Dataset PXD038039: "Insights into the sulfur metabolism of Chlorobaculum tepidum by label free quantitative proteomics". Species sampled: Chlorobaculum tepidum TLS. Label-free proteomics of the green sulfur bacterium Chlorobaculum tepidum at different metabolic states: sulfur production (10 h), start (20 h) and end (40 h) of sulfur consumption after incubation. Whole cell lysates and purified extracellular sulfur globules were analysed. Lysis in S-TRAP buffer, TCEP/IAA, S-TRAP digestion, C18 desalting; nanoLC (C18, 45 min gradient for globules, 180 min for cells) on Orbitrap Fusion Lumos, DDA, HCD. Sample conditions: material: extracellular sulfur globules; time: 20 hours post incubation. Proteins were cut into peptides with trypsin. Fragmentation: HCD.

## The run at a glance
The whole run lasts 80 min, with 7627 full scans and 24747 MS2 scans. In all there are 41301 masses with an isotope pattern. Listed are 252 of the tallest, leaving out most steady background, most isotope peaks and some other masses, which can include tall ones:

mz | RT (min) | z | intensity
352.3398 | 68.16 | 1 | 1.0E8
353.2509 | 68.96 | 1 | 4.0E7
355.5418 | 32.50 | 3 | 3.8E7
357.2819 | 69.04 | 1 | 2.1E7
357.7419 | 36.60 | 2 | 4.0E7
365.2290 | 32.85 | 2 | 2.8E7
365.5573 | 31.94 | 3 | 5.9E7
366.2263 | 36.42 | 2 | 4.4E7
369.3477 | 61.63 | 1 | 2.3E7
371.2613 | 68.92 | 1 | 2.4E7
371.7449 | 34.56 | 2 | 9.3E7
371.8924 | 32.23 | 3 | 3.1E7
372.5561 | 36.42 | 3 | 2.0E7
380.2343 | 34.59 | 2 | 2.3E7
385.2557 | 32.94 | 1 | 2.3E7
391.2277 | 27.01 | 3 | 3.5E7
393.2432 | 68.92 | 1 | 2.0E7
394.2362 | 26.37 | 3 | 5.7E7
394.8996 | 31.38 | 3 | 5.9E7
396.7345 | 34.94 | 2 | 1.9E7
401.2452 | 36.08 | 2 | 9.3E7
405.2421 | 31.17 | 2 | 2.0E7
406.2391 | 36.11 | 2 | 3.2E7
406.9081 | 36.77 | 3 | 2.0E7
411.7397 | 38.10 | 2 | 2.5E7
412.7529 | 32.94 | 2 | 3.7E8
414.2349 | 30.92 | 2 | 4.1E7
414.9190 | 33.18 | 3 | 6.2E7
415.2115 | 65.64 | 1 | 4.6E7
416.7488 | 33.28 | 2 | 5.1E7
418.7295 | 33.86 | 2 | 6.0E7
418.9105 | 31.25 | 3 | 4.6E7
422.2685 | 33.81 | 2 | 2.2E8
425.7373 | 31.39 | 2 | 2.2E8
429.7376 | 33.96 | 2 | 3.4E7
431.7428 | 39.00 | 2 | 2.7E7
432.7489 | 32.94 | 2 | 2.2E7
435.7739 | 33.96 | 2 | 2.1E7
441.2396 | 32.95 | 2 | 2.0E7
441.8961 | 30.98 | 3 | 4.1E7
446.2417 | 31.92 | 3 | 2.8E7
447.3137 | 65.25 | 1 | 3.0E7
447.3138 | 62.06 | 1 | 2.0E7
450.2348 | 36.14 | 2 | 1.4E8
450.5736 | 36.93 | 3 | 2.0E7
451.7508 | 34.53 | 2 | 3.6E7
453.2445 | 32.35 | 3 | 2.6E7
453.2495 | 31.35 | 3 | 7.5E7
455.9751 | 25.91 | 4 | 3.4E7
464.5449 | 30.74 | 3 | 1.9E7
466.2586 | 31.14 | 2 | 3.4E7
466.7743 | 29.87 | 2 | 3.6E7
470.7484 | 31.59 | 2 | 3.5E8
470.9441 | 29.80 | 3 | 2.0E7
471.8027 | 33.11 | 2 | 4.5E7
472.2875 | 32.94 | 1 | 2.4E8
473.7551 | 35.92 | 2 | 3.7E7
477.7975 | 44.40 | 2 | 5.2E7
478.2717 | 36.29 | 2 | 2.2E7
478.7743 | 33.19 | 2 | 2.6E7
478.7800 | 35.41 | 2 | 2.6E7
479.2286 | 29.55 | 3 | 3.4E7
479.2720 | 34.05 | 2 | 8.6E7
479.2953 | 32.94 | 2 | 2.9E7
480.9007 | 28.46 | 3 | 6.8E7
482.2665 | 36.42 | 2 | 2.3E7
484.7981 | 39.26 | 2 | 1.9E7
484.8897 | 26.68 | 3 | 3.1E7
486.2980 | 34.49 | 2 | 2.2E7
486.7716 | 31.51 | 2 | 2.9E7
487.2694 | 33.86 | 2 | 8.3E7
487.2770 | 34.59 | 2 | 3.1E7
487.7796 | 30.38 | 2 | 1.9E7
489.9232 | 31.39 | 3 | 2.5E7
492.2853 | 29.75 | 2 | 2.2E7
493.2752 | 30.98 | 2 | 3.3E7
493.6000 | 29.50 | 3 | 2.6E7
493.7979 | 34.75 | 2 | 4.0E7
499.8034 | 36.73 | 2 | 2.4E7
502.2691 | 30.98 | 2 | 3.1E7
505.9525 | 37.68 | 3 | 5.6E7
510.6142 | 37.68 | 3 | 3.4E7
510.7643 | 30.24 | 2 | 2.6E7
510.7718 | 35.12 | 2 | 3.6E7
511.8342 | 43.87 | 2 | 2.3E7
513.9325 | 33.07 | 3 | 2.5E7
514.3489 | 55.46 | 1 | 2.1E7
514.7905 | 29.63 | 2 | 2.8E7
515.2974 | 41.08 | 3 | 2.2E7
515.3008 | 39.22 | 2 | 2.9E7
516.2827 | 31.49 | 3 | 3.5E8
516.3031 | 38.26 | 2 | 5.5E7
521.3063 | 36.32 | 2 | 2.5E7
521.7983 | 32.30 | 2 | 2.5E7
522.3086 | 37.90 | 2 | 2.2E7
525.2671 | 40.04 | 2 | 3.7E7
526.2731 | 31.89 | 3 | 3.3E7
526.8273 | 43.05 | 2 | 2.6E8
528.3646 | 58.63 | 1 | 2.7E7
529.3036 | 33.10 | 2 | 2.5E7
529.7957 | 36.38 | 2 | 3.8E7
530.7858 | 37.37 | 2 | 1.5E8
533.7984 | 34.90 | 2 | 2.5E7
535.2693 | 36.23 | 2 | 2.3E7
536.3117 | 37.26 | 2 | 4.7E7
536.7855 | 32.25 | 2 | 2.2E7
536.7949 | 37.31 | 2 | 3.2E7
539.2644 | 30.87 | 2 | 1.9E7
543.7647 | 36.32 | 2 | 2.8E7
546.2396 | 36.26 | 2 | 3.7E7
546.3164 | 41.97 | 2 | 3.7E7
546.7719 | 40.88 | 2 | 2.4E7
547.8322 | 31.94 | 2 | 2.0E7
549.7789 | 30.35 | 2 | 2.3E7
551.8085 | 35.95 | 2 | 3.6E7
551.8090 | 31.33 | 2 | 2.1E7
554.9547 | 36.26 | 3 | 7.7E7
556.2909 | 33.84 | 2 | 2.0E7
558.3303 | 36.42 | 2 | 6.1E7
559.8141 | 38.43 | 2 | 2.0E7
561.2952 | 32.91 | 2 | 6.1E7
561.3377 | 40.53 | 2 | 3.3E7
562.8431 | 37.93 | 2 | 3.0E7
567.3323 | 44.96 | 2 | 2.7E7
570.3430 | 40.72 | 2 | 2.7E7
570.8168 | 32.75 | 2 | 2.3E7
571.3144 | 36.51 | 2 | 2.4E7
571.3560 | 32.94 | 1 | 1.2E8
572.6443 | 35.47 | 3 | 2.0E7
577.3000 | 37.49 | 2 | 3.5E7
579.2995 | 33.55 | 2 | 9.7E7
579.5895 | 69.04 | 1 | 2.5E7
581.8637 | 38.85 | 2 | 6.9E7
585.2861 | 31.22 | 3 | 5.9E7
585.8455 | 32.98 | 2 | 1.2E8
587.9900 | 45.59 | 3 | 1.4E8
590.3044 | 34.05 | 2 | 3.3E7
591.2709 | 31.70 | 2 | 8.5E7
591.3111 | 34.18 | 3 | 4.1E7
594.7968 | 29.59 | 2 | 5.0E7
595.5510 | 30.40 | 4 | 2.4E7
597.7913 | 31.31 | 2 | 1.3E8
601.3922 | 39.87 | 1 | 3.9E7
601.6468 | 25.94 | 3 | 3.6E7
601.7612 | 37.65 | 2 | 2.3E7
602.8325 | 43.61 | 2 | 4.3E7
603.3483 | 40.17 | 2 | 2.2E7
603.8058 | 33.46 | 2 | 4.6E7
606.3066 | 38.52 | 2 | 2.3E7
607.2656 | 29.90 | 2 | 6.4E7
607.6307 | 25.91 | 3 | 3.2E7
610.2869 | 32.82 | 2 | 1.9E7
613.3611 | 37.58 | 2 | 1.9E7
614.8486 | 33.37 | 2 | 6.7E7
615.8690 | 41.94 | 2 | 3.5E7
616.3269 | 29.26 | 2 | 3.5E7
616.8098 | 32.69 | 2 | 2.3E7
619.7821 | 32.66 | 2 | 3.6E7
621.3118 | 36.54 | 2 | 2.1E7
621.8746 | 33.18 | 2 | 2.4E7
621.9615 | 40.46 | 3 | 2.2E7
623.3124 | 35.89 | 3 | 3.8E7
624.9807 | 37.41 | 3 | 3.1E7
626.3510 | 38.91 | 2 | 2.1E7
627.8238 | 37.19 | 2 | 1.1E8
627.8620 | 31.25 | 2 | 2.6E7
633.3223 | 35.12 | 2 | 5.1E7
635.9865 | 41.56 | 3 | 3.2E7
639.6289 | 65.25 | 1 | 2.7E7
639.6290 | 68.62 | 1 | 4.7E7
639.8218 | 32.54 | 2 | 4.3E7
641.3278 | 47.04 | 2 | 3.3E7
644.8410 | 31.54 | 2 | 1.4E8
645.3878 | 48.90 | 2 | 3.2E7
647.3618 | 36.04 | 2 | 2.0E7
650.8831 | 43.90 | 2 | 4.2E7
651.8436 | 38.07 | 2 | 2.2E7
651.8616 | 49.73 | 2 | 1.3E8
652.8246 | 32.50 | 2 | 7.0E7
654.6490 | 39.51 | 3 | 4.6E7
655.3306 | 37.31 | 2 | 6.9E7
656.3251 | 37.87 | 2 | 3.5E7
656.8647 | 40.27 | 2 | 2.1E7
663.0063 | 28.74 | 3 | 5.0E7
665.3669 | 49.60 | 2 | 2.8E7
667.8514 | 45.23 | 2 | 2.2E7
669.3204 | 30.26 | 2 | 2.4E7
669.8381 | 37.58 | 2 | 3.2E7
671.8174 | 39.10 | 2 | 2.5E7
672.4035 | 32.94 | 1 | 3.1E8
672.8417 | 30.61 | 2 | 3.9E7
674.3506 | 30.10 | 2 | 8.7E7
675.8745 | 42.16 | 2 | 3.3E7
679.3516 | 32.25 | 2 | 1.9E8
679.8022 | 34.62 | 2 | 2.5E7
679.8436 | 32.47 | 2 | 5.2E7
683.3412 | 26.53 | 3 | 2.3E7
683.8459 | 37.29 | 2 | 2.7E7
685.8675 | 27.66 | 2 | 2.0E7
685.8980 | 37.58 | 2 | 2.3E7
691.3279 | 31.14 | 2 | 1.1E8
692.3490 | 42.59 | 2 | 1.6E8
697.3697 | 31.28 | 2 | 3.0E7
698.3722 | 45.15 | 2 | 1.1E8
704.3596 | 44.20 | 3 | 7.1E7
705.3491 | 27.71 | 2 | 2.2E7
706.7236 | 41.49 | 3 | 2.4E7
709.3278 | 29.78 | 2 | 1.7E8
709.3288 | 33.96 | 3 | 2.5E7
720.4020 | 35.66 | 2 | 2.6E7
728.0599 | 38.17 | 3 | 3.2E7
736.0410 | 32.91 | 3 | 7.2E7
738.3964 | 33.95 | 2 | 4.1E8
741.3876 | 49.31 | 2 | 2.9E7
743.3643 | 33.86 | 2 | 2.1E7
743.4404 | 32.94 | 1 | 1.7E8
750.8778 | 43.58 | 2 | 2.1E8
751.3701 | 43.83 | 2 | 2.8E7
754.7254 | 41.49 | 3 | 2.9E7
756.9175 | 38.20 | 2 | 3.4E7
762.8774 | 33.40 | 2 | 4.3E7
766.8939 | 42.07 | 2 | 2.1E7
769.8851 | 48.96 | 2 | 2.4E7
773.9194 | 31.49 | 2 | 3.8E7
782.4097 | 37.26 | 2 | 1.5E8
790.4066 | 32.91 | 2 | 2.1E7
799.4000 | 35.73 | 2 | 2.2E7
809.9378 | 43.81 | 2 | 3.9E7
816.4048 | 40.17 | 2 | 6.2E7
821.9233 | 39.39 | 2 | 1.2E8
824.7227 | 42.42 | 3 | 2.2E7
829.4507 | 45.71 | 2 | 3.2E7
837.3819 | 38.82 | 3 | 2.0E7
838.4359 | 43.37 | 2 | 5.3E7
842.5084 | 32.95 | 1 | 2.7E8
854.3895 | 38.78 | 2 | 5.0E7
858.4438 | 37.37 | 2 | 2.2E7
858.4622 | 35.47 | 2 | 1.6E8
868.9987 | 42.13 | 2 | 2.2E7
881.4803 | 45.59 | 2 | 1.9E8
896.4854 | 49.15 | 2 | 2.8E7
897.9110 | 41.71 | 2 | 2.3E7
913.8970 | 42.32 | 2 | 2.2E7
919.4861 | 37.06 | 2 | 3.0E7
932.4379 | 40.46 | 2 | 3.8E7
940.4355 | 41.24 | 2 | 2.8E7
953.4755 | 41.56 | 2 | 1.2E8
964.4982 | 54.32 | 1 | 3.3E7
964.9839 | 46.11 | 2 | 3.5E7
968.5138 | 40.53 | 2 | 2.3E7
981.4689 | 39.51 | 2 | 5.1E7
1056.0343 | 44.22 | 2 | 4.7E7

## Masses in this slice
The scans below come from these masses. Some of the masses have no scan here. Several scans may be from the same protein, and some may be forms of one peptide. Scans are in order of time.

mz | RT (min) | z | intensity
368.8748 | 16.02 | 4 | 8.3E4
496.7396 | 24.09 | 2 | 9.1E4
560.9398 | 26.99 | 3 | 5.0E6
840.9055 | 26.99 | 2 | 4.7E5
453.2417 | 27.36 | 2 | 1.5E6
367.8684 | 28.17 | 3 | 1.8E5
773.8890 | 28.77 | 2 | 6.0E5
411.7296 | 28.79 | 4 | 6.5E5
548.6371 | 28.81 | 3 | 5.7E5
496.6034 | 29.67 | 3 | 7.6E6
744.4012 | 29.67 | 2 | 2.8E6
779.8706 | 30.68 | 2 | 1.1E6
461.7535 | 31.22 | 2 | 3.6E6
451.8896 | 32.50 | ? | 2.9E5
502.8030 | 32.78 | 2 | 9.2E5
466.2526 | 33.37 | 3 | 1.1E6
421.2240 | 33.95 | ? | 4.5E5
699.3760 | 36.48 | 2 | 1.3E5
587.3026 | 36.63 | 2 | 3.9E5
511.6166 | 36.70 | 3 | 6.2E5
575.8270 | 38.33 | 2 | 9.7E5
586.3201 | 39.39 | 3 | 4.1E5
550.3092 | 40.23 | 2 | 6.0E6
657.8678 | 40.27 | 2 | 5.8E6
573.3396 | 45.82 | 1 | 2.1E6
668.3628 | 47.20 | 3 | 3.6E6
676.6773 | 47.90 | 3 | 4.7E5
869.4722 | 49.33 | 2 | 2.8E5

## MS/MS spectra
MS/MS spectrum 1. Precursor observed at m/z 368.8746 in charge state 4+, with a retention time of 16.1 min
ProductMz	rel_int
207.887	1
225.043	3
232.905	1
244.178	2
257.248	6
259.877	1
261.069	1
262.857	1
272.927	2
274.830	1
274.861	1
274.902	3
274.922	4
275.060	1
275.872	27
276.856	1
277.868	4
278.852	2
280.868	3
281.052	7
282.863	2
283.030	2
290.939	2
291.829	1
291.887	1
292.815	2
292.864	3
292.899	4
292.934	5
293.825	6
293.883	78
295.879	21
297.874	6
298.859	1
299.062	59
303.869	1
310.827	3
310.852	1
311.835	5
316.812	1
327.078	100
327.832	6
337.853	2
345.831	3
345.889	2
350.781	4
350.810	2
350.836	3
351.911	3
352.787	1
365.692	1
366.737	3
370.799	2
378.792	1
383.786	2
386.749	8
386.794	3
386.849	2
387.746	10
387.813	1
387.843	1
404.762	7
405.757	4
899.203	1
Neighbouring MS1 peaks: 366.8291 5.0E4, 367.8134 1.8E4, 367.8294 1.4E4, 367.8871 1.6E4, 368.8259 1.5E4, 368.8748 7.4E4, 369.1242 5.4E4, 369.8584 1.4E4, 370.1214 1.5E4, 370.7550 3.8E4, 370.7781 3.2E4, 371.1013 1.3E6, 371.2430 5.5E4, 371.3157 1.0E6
Labelled peaks: no assignments
What it could be: no confident match

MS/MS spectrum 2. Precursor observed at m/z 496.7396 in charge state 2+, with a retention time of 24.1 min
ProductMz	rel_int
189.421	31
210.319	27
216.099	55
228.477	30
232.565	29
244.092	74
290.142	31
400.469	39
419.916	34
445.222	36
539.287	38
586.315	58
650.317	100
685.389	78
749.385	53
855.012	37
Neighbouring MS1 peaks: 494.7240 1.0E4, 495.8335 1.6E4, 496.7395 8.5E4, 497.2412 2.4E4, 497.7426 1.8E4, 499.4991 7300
Labelled peaks: 290.14 -> y5²⁺; 650.32 -> y6; 749.39 -> y7; 244.09 -> b2; 586.32 -> y6-CH4SO; 685.39 -> y7-CH4SO; 216.10 -> a2
What it could be:
- NEVADM(ox)AVK: 0.90
Source protein: ATP synthase subunit b (atpF, Q8KGE9)

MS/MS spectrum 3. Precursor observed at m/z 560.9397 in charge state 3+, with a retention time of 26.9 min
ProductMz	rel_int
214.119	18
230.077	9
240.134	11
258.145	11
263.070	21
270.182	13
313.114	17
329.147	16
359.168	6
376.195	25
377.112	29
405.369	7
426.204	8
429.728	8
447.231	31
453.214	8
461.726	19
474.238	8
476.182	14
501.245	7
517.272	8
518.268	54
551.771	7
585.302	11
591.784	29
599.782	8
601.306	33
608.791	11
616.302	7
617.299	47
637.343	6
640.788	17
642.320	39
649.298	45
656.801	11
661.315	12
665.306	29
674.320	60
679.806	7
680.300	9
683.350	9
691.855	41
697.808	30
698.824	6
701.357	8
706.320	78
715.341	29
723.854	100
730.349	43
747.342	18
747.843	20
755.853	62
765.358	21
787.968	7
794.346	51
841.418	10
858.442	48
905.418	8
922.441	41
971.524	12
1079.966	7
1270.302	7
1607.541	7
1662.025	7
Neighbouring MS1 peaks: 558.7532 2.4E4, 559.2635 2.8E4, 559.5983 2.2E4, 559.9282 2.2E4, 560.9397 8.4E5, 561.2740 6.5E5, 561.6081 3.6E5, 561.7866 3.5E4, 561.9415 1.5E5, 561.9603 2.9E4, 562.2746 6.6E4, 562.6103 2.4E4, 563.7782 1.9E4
Labelled peaks: 376.20 -> y3; 447.23 -> y4; 518.27 -> y5; 665.31 -> y6; 794.35 -> y7; 922.44 -> y8; 461.73 -> y8²⁺; 591.78 -> y10²⁺; 649.30 -> y11²⁺; 706.32 -> y12²⁺; 755.85 -> y13²⁺; 270.18 -> b3; 359.17 -> y3-NH3; 501.25 -> y5-NH3; 601.31 -> y6-CH4SO; 730.35 -> y7-CH4SO; 858.44 -> y8-CH4SO; 905.42 -> y8-NH3; 429.73 -> y8-CH4SO²⁺; 453.21 -> y8-NH3²⁺; 971.52 -> y9-CH4SO; 617.30 -> y11-CH4SO²⁺; 640.79 -> y11-NH3²⁺; 674.32 -> y12-CH4SO²⁺; 697.81 -> y12-NH3²⁺; 723.85 -> y13-CH4SO²⁺; 747.34 -> y13-NH3²⁺; 608.79 -> b11-H2O²⁺; 214.12 -> int. VN; 230.08 -> int. ND; 240.13 -> int. KE-H2O; 258.15 -> int. KE; 263.07 -> int. DM(ox); 329.15 -> int. VND; 377.11 -> int. NDM(ox); 476.18 -> int. VNDM(ox); 747.84 -> y13-NH3²⁺ 13C
What it could be:
- AVVNDM(ox)IKEM(ox)AASRN: 0.99
Source protein: ATP synthase subunit b (atpF, Q8KGE9)

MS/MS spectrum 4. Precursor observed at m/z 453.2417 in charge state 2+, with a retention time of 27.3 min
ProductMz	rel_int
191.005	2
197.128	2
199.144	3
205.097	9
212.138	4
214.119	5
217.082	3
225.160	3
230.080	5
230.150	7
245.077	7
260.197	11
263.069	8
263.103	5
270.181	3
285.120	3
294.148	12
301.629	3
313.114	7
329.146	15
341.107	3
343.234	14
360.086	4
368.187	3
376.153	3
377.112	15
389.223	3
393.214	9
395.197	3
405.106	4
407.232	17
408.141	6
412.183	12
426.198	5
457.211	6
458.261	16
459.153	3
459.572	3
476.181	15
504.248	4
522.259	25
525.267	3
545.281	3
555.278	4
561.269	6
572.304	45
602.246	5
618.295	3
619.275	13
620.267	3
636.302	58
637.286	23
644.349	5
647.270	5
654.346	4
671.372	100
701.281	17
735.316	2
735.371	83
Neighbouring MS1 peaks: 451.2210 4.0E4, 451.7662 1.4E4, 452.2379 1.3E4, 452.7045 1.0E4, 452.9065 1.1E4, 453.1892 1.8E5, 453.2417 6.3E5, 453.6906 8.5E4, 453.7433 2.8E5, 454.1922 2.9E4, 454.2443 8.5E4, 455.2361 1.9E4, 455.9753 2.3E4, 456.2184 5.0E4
Labelled peaks: 260.20 -> y2; 407.23 -> y3; 522.26 -> y4; 636.30 -> y5; 735.37 -> y6; 368.19 -> y6²⁺; 270.18 -> b3; 343.23 -> y3-CH4SO; 389.22 -> y3-H2O; 458.26 -> y4-CH4SO; 504.25 -> y4-H2O; 572.30 -> y5-CH4SO; 618.30 -> y5-H2O; 619.28 -> y5-NH3; 671.37 -> y6-CH4SO; 329.15 -> int. VND; 376.15 -> int. DM(ox)I; 377.11 -> int. NDM(ox); 476.18 -> int. VNDM(ox)
What it could be:
- AVVNDM(ox)IK: 0.99
Source protein: ATP synthase subunit b (atpF, Q8KGE9)

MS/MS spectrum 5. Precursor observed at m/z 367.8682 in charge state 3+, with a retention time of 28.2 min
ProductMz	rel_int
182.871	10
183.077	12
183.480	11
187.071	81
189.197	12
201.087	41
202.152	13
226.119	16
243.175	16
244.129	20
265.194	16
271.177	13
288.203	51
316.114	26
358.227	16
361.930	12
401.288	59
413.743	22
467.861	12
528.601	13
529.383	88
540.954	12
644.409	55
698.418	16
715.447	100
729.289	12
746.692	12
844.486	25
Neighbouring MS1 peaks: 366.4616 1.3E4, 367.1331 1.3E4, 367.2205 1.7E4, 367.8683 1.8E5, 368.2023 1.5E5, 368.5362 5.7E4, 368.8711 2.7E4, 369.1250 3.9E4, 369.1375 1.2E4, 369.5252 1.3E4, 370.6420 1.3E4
Labelled peaks: 288.20 -> y2; 401.29 -> y3; 529.38 -> y4; 265.19 -> y4²⁺; 644.41 -> y5; 715.45 -> y6; 358.23 -> y6²⁺; 844.49 -> y7; 187.07 -> b2; 271.18 -> y2-NH3; 698.42 -> y6-NH3; 413.74 -> y7-H2O²⁺; 183.08 -> int. AE-H2O; 201.09 -> int. AE; 244.13 -> int. DK; 316.11 -> int. DAE
What it could be:
- ADAEADKIIR: 0.99
Source protein: ATP synthase subunit b (atpF, Q8KGE9)

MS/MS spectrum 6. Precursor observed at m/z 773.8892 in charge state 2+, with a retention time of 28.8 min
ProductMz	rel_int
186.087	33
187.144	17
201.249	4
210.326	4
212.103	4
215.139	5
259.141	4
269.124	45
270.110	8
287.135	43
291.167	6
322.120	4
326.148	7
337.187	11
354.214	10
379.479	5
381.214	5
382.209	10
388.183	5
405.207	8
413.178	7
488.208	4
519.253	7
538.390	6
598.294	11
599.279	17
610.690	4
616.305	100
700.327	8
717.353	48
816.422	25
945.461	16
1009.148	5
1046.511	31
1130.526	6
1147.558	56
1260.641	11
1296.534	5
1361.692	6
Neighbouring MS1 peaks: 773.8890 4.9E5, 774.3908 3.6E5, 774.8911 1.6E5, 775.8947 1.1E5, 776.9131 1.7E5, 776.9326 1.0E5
Labelled peaks: 291.17 -> y3; 405.21 -> y4; 519.25 -> y5; 616.31 -> y6; 717.35 -> y7; 816.42 -> y8; 945.46 -> y9; 1046.51 -> y10; 1147.56 -> y11; 1260.64 -> y12; 1361.69 -> y13; 186.09 -> b2; 287.14 -> b3; 388.18 -> y4-NH3; 598.29 -> y6-H2O; 599.28 -> y6-NH3; 700.33 -> y7-NH3; 1130.53 -> y11-NH3; 269.12 -> b3-H2O; 270.11 -> b3-NH3; 382.21 -> b4-H2O; 259.14 -> a3; 187.14 -> int. TI-CO; 212.10 -> int. PN; 215.14 -> int. TI; 326.15 -> int. PNN; 413.18 -> int. PNNS
What it could be:
- GQTITTEVTPNNSGK: 0.99
Source protein: Zinc metalloprotease (CT0124, Q8KG44)

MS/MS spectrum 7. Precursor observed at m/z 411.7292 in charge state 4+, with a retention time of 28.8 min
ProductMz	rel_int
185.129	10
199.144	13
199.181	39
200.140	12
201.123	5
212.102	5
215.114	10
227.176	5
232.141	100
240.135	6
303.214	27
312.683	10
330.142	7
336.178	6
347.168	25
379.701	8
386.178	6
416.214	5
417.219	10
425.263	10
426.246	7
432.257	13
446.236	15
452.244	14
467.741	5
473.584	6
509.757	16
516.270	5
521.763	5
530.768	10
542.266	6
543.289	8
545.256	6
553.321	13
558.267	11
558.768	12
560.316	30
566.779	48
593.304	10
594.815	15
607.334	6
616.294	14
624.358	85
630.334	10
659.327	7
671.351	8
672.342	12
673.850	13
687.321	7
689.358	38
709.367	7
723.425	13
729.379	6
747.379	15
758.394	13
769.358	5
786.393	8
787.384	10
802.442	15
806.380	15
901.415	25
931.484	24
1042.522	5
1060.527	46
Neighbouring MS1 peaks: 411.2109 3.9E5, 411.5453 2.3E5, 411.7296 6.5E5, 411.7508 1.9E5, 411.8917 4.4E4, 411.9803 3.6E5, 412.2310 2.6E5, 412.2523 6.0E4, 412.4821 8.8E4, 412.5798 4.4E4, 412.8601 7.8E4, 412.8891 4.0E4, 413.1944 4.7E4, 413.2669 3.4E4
Labelled peaks: 303.21 -> y2; 432.26 -> y3; 560.32 -> y4; 689.36 -> y5; 802.44 -> y6; 931.48 -> y7; 1060.53 -> y8; 530.77 -> y8²⁺; 594.82 -> y9²⁺; 630.33 -> y10²⁺; 673.85 -> y11²⁺; 709.37 -> y12²⁺; 227.18 -> b2; 671.35 -> b12²⁺; 543.29 -> y4-NH3; 336.18 -> y5-H2O²⁺; 1042.52 -> y8-H2O; 521.76 -> y8-H2O²⁺; 199.18 -> a2; 416.21 -> int. SAKE
What it could be:
- IIASAKEEIEQEKR: 0.99
Source protein: ATP synthase subunit b (atpF, Q8KGE9)
Probable co-eluting peptide: VNDRGPFVDGR/3 at m/z 411.21, with 232.14 -> y2; 347.17 -> y3; 446.24 -> y4; 542.27 -> b5; 593.30 -> y5; 747.38 -> y7; 786.39 -> b7

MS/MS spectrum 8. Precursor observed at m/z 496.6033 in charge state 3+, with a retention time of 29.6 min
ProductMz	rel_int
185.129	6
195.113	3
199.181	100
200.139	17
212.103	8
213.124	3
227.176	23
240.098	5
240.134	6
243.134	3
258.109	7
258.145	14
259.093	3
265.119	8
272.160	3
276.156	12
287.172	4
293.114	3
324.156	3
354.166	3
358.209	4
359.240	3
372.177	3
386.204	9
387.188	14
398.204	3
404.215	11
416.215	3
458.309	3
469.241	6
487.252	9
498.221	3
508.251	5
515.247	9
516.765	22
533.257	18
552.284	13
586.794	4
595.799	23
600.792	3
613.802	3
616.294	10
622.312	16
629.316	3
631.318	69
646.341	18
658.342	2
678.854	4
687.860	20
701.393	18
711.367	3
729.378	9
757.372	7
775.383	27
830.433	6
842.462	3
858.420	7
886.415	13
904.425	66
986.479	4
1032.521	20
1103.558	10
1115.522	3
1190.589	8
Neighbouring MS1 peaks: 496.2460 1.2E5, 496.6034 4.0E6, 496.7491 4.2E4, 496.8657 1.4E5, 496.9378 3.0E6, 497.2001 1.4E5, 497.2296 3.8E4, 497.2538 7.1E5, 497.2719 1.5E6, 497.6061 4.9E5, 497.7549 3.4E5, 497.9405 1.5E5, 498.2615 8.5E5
Relative to scan 7, the neutral mass is about 156.10 Da lighter. Recurring here: scan 7's b2. Moved by the same mass: that scan's y3 to 276.16 (y2 here), y4 to 404.22 (y3 here), y5 to 533.26 (y4 here), y6 to 646.34 (y5 here), y7 to 775.38 (y6 here).
Labelled peaks: 276.16 -> y2; 404.22 -> y3; 533.26 -> y4; 646.34 -> y5; 775.38 -> y6; 904.43 -> y7; 1032.52 -> y8; 516.77 -> y8²⁺; 1103.56 -> y9; 552.28 -> y9²⁺; 1190.59 -> y10; 595.80 -> y10²⁺; 631.32 -> y11²⁺; 687.86 -> y12²⁺; 227.18 -> b2; 842.46 -> b8; 258.15 -> y2-H2O; 386.20 -> y3-H2O; 387.19 -> y3-NH3; 515.25 -> y4-H2O; 629.32 -> y5-NH3; 757.37 -> y6-H2O; 886.42 -> y7-H2O; 508.25 -> y8-NH3²⁺; 586.79 -> y10-H2O²⁺; 622.31 -> y11-H2O²⁺; 678.85 -> y12-H2O²⁺; 199.18 -> a2; 185.13 -> int. IA; 200.14 -> int. AK; 240.10 -> int. EQ-H2O; 243.13 -> int. EI; 258.11 -> int. EQ; 259.09 -> int. EE; 272.16 -> int. IAS; 287.17 -> int. SAK; 354.17 -> int. EEI-H2O; 358.21 -> int. ASAK; 372.18 -> int. EEI; 416.22 -> int. SAKE
What it could be:
- IIASAKEEIEQEK: 0.99
Source protein: ATP synthase subunit b (atpF, Q8KGE9)
Probable co-eluting peptide: YENEVALR/2 at m/z 497.25, with 293.11 -> b2; 359.24 -> y3; 458.31 -> y4; 701.39 -> y6; 830.43 -> y7

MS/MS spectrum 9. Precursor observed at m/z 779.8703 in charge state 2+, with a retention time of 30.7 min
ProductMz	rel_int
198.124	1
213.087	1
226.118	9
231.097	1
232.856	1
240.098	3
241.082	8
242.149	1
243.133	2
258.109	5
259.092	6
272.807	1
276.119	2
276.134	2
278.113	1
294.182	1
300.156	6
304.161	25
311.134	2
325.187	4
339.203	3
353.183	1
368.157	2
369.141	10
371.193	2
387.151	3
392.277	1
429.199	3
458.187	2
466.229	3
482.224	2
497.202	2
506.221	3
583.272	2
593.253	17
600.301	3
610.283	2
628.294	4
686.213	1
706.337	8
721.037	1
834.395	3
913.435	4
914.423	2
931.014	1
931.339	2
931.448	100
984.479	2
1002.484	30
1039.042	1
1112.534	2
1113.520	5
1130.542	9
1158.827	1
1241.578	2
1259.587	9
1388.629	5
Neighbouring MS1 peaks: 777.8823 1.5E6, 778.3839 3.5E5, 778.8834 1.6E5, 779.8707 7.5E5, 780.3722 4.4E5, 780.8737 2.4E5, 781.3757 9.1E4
Labelled peaks: 304.16 -> y2; 506.22 -> y4; 593.25 -> y5; 706.34 -> y6; 834.40 -> y7; 931.45 -> y8; 466.23 -> y8²⁺; 1002.48 -> y9; 1130.54 -> y10; 1259.59 -> y11; 1388.63 -> y12; 300.16 -> b3; 429.20 -> b4; 628.29 -> b6; 913.44 -> y8-H2O; 914.42 -> y8-NH3; 984.48 -> y9-H2O; 1112.53 -> y10-H2O; 1113.52 -> y10-NH3; 1241.58 -> y11-H2O; 610.28 -> b6-H2O; 600.30 -> a6; 198.12 -> int. PQ-CO; 226.12 -> int. PQ; 231.10 -> int. EE-CO; 240.10 -> int. EQ-H2O; 241.08 -> int. EE-H2O; 242.15 -> int. QI; 243.13 -> int. IE; 258.11 -> int. EQ; 259.09 -> int. EE; 339.20 -> int. PQI; 369.14 -> int. EEQ-H2O; 387.15 -> int. EEQ; 458.19 -> int. EEQA
What it could be:
- GIEEQAPQISSDER: 0.99
Source protein: Uncharacterized protein (CT0575, Q8KEV7)

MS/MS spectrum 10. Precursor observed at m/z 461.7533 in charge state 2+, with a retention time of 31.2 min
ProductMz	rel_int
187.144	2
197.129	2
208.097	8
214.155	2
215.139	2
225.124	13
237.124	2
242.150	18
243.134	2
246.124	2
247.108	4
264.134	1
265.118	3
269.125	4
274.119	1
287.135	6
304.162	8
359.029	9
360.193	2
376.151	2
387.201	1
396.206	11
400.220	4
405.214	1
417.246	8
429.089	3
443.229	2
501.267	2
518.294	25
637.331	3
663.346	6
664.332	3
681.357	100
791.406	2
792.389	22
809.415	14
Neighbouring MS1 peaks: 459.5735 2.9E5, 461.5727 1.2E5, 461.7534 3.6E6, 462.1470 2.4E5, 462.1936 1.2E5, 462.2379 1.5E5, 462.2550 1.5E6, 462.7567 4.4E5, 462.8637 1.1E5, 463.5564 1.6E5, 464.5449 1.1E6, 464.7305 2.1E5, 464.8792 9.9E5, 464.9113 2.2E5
Labelled peaks: 304.16 -> y2; 417.25 -> y3; 518.29 -> y4; 681.36 -> y5; 809.42 -> y6; 242.15 -> b2; 405.21 -> b3; 287.14 -> y2-NH3; 400.22 -> y3-NH3; 501.27 -> y4-NH3; 663.35 -> y5-H2O; 664.33 -> y5-NH3; 791.41 -> y6-H2O; 792.39 -> y6-NH3; 396.21 -> y6-H2O²⁺; 225.12 -> b2-NH3; 387.20 -> b3-H2O; 214.16 -> a2; 187.14 -> int. TI-CO; 197.13 -> int. TI-H2O; 215.14 -> int. TI; 237.12 -> int. YT-CO; 243.13 -> int. IE; 247.11 -> int. YT-H2O; 265.12 -> int. YT
What it could be:
- LQYTIER: 0.99
Source protein: Zinc metalloprotease (CT0124, Q8KG44)

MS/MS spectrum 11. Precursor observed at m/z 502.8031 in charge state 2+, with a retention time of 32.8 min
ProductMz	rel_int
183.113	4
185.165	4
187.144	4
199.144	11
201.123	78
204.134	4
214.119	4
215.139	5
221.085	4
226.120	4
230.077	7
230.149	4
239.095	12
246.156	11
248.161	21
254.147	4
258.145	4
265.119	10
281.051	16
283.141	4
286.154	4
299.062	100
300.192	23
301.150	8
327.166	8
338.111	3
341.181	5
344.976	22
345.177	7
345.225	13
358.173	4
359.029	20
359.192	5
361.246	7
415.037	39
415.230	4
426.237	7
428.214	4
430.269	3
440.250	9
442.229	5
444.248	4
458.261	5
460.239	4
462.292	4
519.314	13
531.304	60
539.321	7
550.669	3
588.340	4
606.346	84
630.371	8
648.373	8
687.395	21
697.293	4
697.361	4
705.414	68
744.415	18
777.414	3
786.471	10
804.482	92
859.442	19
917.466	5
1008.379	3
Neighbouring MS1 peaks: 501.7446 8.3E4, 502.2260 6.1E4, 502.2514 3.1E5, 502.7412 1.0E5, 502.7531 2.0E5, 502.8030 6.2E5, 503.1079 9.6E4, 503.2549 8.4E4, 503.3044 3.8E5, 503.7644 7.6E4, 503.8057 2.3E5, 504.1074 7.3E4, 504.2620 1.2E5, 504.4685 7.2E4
Labelled peaks: 248.16 -> y2; 361.25 -> y3; 462.29 -> y4; 519.31 -> y5; 606.35 -> y6; 705.41 -> y7; 804.48 -> y8; 201.12 -> b2; 300.19 -> b3; 230.15 -> y2-H2O; 588.34 -> y6-H2O; 786.47 -> y8-H2O; 183.11 -> b2-H2O; 187.14 -> int. TI-CO; 199.14 -> int. VV; 215.14 -> int. TI; 345.18 -> int. VSGT; 359.19 -> int. SGTI
What it could be:
- SIVVSGTITK: 0.99
Source protein: DUF4410 domain-containing protein (CT1283, Q8KCX4)

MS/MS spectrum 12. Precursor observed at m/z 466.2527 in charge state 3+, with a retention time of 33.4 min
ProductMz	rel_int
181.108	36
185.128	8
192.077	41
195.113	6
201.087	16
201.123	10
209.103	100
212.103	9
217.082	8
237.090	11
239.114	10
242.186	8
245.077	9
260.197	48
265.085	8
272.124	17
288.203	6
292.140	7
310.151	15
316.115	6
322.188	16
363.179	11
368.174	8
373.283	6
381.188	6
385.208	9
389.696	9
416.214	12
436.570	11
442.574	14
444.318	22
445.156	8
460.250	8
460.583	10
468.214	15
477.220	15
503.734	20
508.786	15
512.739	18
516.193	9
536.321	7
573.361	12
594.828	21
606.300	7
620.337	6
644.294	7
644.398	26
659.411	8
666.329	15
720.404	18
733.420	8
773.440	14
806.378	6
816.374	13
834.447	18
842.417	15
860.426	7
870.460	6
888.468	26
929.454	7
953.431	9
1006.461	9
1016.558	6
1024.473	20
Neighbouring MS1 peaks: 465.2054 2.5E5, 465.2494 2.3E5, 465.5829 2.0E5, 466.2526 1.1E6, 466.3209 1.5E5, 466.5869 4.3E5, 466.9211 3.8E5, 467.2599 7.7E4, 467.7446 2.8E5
Labelled peaks: 260.20 -> y2; 373.28 -> y3; 444.32 -> y4; 573.36 -> y5; 644.40 -> y6; 773.44 -> y7; 888.47 -> y8; 1016.56 -> y9; 508.79 -> y9²⁺; 594.83 -> y11²⁺; 442.57 -> y12³⁺; 209.10 -> b2; 310.15 -> b3; 381.19 -> b4; 953.43 -> b9; 477.22 -> b9²⁺; 1024.47 -> b10; 512.74 -> b10²⁺; 242.19 -> y2-H2O; 870.46 -> y8-H2O; 292.14 -> b3-H2O; 363.18 -> b4-H2O; 606.30 -> b6-H2O; 368.17 -> b7-H2O²⁺; 806.38 -> b8-H2O; 468.21 -> b9-H2O²⁺; 1006.46 -> b10-H2O; 503.73 -> b10-H2O²⁺; 181.11 -> a2; 460.25 -> precursor-H2O³⁺; 185.13 -> int. AI; 201.09 -> int. EA; 217.08 -> int. DE-CO; 239.11 -> int. HT; 245.08 -> int. DE; 272.12 -> int. AEA; 316.12 -> int. DEA; 385.21 -> int. AEAI; 416.21 -> int. TAKD; 445.16 -> int. DEAE; 460.58 -> precursor-H2O³⁺ 13C
What it could be:
- AHTAKDEAEAILK: 0.99
Source protein: ATP synthase subunit b (atpF, Q8KGE9)

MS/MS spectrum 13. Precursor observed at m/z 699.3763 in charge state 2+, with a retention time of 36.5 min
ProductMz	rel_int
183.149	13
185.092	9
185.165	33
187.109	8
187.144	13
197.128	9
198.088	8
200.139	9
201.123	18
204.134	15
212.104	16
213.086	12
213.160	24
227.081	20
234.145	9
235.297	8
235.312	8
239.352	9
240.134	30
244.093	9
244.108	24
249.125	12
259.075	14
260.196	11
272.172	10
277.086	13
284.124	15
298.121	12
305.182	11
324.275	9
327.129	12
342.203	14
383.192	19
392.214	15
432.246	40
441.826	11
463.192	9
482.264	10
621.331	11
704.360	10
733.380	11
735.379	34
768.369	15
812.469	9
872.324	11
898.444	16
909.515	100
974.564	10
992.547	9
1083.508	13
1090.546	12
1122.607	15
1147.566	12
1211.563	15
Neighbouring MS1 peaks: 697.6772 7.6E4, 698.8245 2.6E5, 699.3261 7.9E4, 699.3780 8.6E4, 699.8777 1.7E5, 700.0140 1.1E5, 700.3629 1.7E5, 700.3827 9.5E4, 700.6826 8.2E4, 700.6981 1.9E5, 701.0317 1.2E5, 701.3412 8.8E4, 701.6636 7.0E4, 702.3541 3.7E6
Labelled peaks: 272.17 -> y2; 812.47 -> y7; 909.52 -> y8; 213.16 -> b2; 342.20 -> b3; 185.17 -> a2
What it could be:
- IVEM(ox)PLGEQLPR: 0.90
Source protein: Hydrogenase expression/formation protein HypE (hypE, Q8KBJ5)

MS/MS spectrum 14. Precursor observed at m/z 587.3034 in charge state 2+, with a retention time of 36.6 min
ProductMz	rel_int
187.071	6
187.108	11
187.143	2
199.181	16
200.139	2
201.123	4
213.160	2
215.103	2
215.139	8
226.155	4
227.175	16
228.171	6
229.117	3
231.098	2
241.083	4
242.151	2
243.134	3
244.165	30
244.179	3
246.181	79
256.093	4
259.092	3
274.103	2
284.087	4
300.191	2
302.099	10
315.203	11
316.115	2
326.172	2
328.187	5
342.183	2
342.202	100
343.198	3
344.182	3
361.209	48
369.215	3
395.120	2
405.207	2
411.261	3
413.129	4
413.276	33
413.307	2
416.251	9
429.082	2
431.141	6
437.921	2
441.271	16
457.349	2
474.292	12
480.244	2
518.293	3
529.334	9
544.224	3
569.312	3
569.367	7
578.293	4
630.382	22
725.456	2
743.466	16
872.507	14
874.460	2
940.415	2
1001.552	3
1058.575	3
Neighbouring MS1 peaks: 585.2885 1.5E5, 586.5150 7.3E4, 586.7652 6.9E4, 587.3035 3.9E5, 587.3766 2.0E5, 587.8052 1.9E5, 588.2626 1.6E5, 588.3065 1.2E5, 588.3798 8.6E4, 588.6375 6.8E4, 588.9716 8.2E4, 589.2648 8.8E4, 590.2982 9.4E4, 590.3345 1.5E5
Labelled peaks: 244.17 -> y2; 315.20 -> y3; 416.25 -> y4; 529.33 -> y5; 630.38 -> y6; 743.47 -> y7; 872.51 -> y8; 1001.55 -> y9; 1058.58 -> y10; 302.10 -> b3; 431.14 -> b4; 544.22 -> b5; 226.16 -> y2-H2O; 725.46 -> y7-H2O; 284.09 -> b3-H2O; 413.13 -> b4-H2O; 274.10 -> a3; 578.29 -> precursor-H2O²⁺; 316.12 -> int. GEE; 326.17 -> int. ELT-H2O; 344.18 -> int. ELT
What it could be:
- N(deam)GEELTLTAPK: 0.99
Source protein: Zinc metalloprotease (CT0124, Q8KG44)

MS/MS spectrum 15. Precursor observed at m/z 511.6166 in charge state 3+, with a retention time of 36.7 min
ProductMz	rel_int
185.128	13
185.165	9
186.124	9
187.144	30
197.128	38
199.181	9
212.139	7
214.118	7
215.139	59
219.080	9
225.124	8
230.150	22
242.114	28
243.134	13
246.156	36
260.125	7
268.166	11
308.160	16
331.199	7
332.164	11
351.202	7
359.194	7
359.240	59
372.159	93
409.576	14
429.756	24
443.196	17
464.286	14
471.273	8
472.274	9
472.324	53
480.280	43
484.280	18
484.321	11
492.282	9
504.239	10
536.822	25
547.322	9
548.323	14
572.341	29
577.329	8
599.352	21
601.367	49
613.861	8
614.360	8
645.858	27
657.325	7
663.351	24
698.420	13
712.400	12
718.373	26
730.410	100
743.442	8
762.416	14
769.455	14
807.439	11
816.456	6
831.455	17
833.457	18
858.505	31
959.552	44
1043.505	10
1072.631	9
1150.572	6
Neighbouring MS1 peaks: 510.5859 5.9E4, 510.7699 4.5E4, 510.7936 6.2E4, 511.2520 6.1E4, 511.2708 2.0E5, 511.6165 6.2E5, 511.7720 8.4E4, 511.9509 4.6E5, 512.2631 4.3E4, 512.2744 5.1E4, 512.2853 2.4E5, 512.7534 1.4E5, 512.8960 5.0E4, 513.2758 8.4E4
Labelled peaks: 246.16 -> y2; 359.24 -> y3; 472.32 -> y4; 601.37 -> y5; 730.41 -> y6; 858.51 -> y7; 429.76 -> y7²⁺; 959.55 -> y8; 480.28 -> y8²⁺; 1072.63 -> y9; 536.82 -> y9²⁺; 572.34 -> y10²⁺; 645.86 -> y11²⁺; 243.13 -> b2; 712.40 -> y6-H2O; 471.27 -> y8-H2O²⁺; 613.86 -> y11-CH4SO²⁺; 225.12 -> b2-H2O; 372.16 -> b3-H2O; 443.20 -> b4-H2O; 657.33 -> b6-H2O; 1043.51 -> b9-H2O; 215.14 -> a2; 185.13 -> int. AL; 212.14 -> int. TK-H2O; 219.08 -> int. M(ox)A; 230.15 -> int. TK; 332.16 -> int. LM(ox)A; 472.27 -> int. LTKE; 614.36 -> y11-CH4SO²⁺ 13C
What it could be:
- ELM(ox)ALTKEEIIAR: 0.99
Source protein: Phytoene desaturase (CT0807, Q8KE83)
Probable co-eluting peptide: STAVDLLM(ox)R/2 at m/z 511.27, with 260.13 -> b3; 359.19 -> b4; 548.32 -> y4; 663.35 -> y5; 762.42 -> y6; 833.46 -> y7

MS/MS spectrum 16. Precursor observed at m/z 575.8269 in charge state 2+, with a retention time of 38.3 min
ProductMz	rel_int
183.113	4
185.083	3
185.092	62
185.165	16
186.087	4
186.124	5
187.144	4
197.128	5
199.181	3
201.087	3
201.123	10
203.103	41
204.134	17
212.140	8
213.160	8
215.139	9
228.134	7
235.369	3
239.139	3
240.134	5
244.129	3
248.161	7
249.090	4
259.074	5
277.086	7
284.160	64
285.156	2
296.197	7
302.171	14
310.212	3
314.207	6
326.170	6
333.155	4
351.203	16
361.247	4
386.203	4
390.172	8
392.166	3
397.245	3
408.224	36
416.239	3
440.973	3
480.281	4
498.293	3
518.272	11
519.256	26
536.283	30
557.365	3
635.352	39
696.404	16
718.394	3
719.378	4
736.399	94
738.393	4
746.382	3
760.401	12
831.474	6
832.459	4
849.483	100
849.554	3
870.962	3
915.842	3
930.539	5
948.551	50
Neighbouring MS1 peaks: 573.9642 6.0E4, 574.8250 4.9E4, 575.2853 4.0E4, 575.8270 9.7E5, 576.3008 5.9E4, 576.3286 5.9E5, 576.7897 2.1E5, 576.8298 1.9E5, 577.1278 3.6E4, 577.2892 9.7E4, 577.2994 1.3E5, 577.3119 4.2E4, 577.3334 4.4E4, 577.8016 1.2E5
Labelled peaks: 204.13 -> y2; 351.20 -> y3; 408.22 -> y4; 536.28 -> y5; 635.35 -> y6; 736.40 -> y7; 849.48 -> y8; 948.55 -> y9; 203.10 -> b2; 302.17 -> b3; 186.12 -> y2-H2O; 519.26 -> y5-NH3; 718.39 -> y7-H2O; 719.38 -> y7-NH3; 831.47 -> y8-H2O; 832.46 -> y8-NH3; 416.24 -> y8-H2O²⁺; 930.54 -> y9-H2O; 185.09 -> b2-H2O; 284.16 -> b3-H2O; 397.25 -> b4-H2O; 498.29 -> b5-H2O; 183.11 -> int. TV-H2O; 185.17 -> int. VL-CO; 186.09 -> int. QG; 187.14 -> int. LT-CO; 197.13 -> int. LT-H2O; 201.12 -> int. TV; 213.16 -> int. VL; 215.14 -> int. LT; 228.13 -> int. VQ; 285.16 -> int. VQG; 296.20 -> int. TVL-H2O; 314.21 -> int. TVL; 333.16 -> int. QGF; 386.20 -> int. TVQG
What it could be:
- TTVLTVQGFGK: 0.99
Source protein: Zinc metalloprotease (CT0124, Q8KG44)

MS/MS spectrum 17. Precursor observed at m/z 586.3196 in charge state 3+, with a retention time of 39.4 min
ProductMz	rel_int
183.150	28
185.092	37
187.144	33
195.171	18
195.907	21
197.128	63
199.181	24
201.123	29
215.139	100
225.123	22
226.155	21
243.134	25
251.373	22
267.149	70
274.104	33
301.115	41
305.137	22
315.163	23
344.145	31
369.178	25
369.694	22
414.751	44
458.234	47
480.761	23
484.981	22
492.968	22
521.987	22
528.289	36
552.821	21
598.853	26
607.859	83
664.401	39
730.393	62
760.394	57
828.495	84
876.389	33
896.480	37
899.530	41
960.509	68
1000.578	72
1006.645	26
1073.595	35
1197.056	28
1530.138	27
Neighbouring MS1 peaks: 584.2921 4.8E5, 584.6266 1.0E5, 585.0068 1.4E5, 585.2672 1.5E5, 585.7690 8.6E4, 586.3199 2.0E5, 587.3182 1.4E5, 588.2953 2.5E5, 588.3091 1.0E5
Labelled peaks: 828.50 -> y7; 414.75 -> y7²⁺; 899.53 -> y8; 1000.58 -> y9; 607.86 -> y11²⁺; 664.40 -> y12²⁺; 301.12 -> b3; 598.85 -> y11-H2O²⁺
What it could be:
- NGEELTLTAPKDIISR: 0.90
Source protein: Zinc metalloprotease (CT0124, Q8KG44)

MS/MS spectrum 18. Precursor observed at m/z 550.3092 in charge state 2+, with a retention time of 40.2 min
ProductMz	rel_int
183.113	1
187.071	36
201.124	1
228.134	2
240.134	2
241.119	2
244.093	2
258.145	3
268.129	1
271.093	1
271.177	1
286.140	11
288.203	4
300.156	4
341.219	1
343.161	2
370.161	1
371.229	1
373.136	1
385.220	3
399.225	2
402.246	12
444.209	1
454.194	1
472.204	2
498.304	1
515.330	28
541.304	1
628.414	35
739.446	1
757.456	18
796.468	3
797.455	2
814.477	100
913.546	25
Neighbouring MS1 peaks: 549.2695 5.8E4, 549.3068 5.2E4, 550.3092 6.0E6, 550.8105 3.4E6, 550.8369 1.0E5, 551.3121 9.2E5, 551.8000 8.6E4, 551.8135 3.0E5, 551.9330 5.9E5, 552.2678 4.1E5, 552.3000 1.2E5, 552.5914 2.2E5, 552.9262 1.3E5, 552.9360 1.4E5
Labelled peaks: 288.20 -> y2; 402.25 -> y3; 515.33 -> y4; 628.41 -> y5; 757.46 -> y6; 814.48 -> y7; 913.55 -> y8; 187.07 -> b2; 286.14 -> b3; 343.16 -> b4; 472.20 -> b5; 271.18 -> y2-NH3; 385.22 -> y3-NH3; 498.30 -> y4-NH3; 739.45 -> y6-H2O; 796.47 -> y7-H2O; 797.46 -> y7-NH3; 268.13 -> b3-H2O; 454.19 -> b5-H2O; 258.15 -> a3; 444.21 -> a5; 541.30 -> precursor-H2O²⁺; 228.13 -> int. IN; 300.16 -> int. GEI; 341.22 -> int. IIN; 399.23 -> int. VGEI
What it could be:
- GEVGEIINLR: 0.99
Source protein: Ferrous iron transporter FeoA-like domain-containing protein (CT1744, Q8KBP1)

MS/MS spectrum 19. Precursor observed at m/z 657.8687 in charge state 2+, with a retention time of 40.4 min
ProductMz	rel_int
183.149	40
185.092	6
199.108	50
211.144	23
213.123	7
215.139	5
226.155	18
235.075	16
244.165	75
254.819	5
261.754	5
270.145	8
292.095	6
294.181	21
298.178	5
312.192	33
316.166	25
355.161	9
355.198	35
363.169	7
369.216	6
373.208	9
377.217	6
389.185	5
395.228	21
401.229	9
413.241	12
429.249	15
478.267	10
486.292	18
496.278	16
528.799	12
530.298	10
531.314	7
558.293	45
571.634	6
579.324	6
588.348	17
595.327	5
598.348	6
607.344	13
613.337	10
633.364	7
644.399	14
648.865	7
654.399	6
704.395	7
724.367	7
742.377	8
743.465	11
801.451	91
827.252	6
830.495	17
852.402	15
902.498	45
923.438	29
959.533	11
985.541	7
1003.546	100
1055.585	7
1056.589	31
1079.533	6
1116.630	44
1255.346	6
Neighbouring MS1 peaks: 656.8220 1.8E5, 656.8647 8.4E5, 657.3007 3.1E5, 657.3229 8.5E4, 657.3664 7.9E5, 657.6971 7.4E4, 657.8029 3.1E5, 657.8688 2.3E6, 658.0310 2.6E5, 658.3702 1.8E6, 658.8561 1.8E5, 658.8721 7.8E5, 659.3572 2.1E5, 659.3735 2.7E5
Labelled peaks: 244.17 -> y2; 373.21 -> y3; 486.29 -> y4; 633.36 -> y5; 704.40 -> y6; 801.45 -> y7; 401.23 -> y7²⁺; 902.50 -> y8; 1003.55 -> y9; 1116.63 -> y10; 607.34 -> y11²⁺; 199.11 -> b2; 312.19 -> b3; 413.24 -> b4; 226.16 -> y2-H2O; 355.20 -> y3-H2O; 985.54 -> y9-H2O; 294.18 -> b3-H2O; 395.23 -> b4-H2O; 496.28 -> b5-H2O; 648.87 -> precursor-H2O²⁺; 183.15 -> int. PI-CO; 211.14 -> int. PI; 215.14 -> int. IT; 270.15 -> int. TPA; 316.17 -> int. PAF; 429.25 -> int. PAFI; 558.29 -> int. PAFIE
What it could be:
- TPITTPAFIEPK: 0.99
Source protein: Zinc metalloprotease (CT0124, Q8KG44)
Probable co-eluting peptide: M(ox)SGVASWFQER/2 at m/z 657.30, with 235.08 -> b2; 292.10 -> b3; 852.40 -> y6; 923.44 -> y7; 1079.53 -> y9

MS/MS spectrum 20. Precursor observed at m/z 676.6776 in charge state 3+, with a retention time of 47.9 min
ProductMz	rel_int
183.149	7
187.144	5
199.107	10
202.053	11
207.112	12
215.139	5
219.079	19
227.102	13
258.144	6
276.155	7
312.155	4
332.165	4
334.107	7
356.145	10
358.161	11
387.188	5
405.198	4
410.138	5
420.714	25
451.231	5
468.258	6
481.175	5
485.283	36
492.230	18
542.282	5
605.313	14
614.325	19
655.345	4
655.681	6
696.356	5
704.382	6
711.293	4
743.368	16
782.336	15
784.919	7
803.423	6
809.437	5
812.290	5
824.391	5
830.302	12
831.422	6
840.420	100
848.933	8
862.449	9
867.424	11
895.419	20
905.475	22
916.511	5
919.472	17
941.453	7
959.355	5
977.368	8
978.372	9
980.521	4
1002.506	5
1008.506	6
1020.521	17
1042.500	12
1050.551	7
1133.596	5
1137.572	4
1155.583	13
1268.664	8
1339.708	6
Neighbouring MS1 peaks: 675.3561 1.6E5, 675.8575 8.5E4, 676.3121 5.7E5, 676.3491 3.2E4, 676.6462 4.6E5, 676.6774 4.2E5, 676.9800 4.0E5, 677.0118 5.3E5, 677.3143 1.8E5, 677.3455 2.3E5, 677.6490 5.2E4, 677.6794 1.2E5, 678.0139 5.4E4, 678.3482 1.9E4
Labelled peaks: no assignments
What it could be: unidentified

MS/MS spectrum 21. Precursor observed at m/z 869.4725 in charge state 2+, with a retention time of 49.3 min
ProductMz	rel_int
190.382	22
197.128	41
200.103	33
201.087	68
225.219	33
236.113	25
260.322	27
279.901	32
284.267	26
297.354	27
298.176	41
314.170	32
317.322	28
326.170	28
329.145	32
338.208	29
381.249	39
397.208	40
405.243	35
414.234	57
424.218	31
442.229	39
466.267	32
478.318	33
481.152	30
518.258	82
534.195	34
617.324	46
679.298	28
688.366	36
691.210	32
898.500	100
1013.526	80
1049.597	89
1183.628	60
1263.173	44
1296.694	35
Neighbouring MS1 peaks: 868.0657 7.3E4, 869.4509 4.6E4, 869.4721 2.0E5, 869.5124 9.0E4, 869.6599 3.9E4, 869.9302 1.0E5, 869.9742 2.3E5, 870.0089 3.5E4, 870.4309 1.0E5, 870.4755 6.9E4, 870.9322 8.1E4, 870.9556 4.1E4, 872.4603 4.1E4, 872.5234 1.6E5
Labelled peaks: 518.26 -> y5; 617.32 -> y6; 688.37 -> y7; 898.50 -> y9; 1013.53 -> y10; 1183.63 -> y12; 200.10 -> b3; 329.15 -> b4; 442.23 -> b5; 424.22 -> b5-H2O; 414.23 -> a5; 314.17 -> int. AEL; 326.17 -> int. IDP; 381.25 -> int. PLAV; 397.21 -> int. DPLA
What it could be:
- GAAELLGIDPLAVANEGK: 0.99
Source protein: Hydrogenase expression/formation protein HypE (hypE, Q8KBJ5)

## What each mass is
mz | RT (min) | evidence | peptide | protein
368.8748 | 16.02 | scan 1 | unassigned | -
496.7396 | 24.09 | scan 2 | NEVADM(ox)AVK | atpF
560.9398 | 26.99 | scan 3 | AVVNDM(ox)IKEM(ox)AASRN | atpF
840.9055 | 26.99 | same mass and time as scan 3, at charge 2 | AVVNDM(ox)IKEM(ox)AASRN | atpF
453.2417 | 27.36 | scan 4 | AVVNDM(ox)IK | atpF
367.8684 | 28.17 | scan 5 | ADAEADKIIR | atpF
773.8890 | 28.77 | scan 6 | GQTITTEVTPNNSGK | Zinc metalloprotease (Q8KG44)
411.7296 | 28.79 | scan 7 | IIASAKEEIEQEKR | atpF
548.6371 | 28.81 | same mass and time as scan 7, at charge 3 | IIASAKEEIEQEKR | atpF
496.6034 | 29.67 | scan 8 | IIASAKEEIEQEK | atpF
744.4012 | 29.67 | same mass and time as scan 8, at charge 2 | IIASAKEEIEQEK | atpF
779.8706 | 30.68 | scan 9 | GIEEQAPQISSDER | Uncharacterized protein (Q8KEV7)
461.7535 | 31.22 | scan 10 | LQYTIER | Zinc metalloprotease (Q8KG44)
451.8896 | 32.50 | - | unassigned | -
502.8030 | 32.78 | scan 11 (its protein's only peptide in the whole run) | SIVVSGTITK | DUF4410 domain-containing protein (Q8KCX4) (rests on one peptide)
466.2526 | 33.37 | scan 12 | AHTAKDEAEAILK | atpF
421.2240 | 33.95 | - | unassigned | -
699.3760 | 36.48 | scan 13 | IVEM(ox)PLGEQLPR | hypE
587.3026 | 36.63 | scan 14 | N(deam)GEELTLTAPK | Zinc metalloprotease (Q8KG44)
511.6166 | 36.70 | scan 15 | ELM(ox)ALTKEEIIAR | Phytoene desaturase (Q8KE83)
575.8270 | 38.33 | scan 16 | TTVLTVQGFGK | Zinc metalloprotease (Q8KG44)
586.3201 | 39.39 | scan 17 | NGEELTLTAPKDIISR | Zinc metalloprotease (Q8KG44)
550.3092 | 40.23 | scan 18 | GEVGEIINLR | Ferrous iron transporter FeoA-like domain-containing protein (Q8KBP1)
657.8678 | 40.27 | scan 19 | TPITTPAFIEPK | Zinc metalloprotease (Q8KG44)
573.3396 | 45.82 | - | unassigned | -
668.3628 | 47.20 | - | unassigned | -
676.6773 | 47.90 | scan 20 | unassigned | -
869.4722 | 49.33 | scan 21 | GAAELLGIDPLAVANEGK | hypE

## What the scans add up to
- Scans 2, 3, 4, 5, 7, 8 and 12: 7 peptides of ATP synthase subunit b (atpF, Q8KGE9). These scans cover residues 61-73, 82-91, 115-128, 136-144 and 161-175 of its 175 residues.
- Scans 6, 10, 14, 16, 17 and 19: 6 peptides of Zinc metalloprotease (CT0124, Q8KG44). These scans cover residues 134-145, 184-206, 293-307 and 339-349 of its 453 residues.
- Scans 13 and 21: 2 peptides of Hydrogenase expression/formation protein HypE (hypE, Q8KBJ5). These scans cover residues 266-283 and 334-345 of its 347 residues.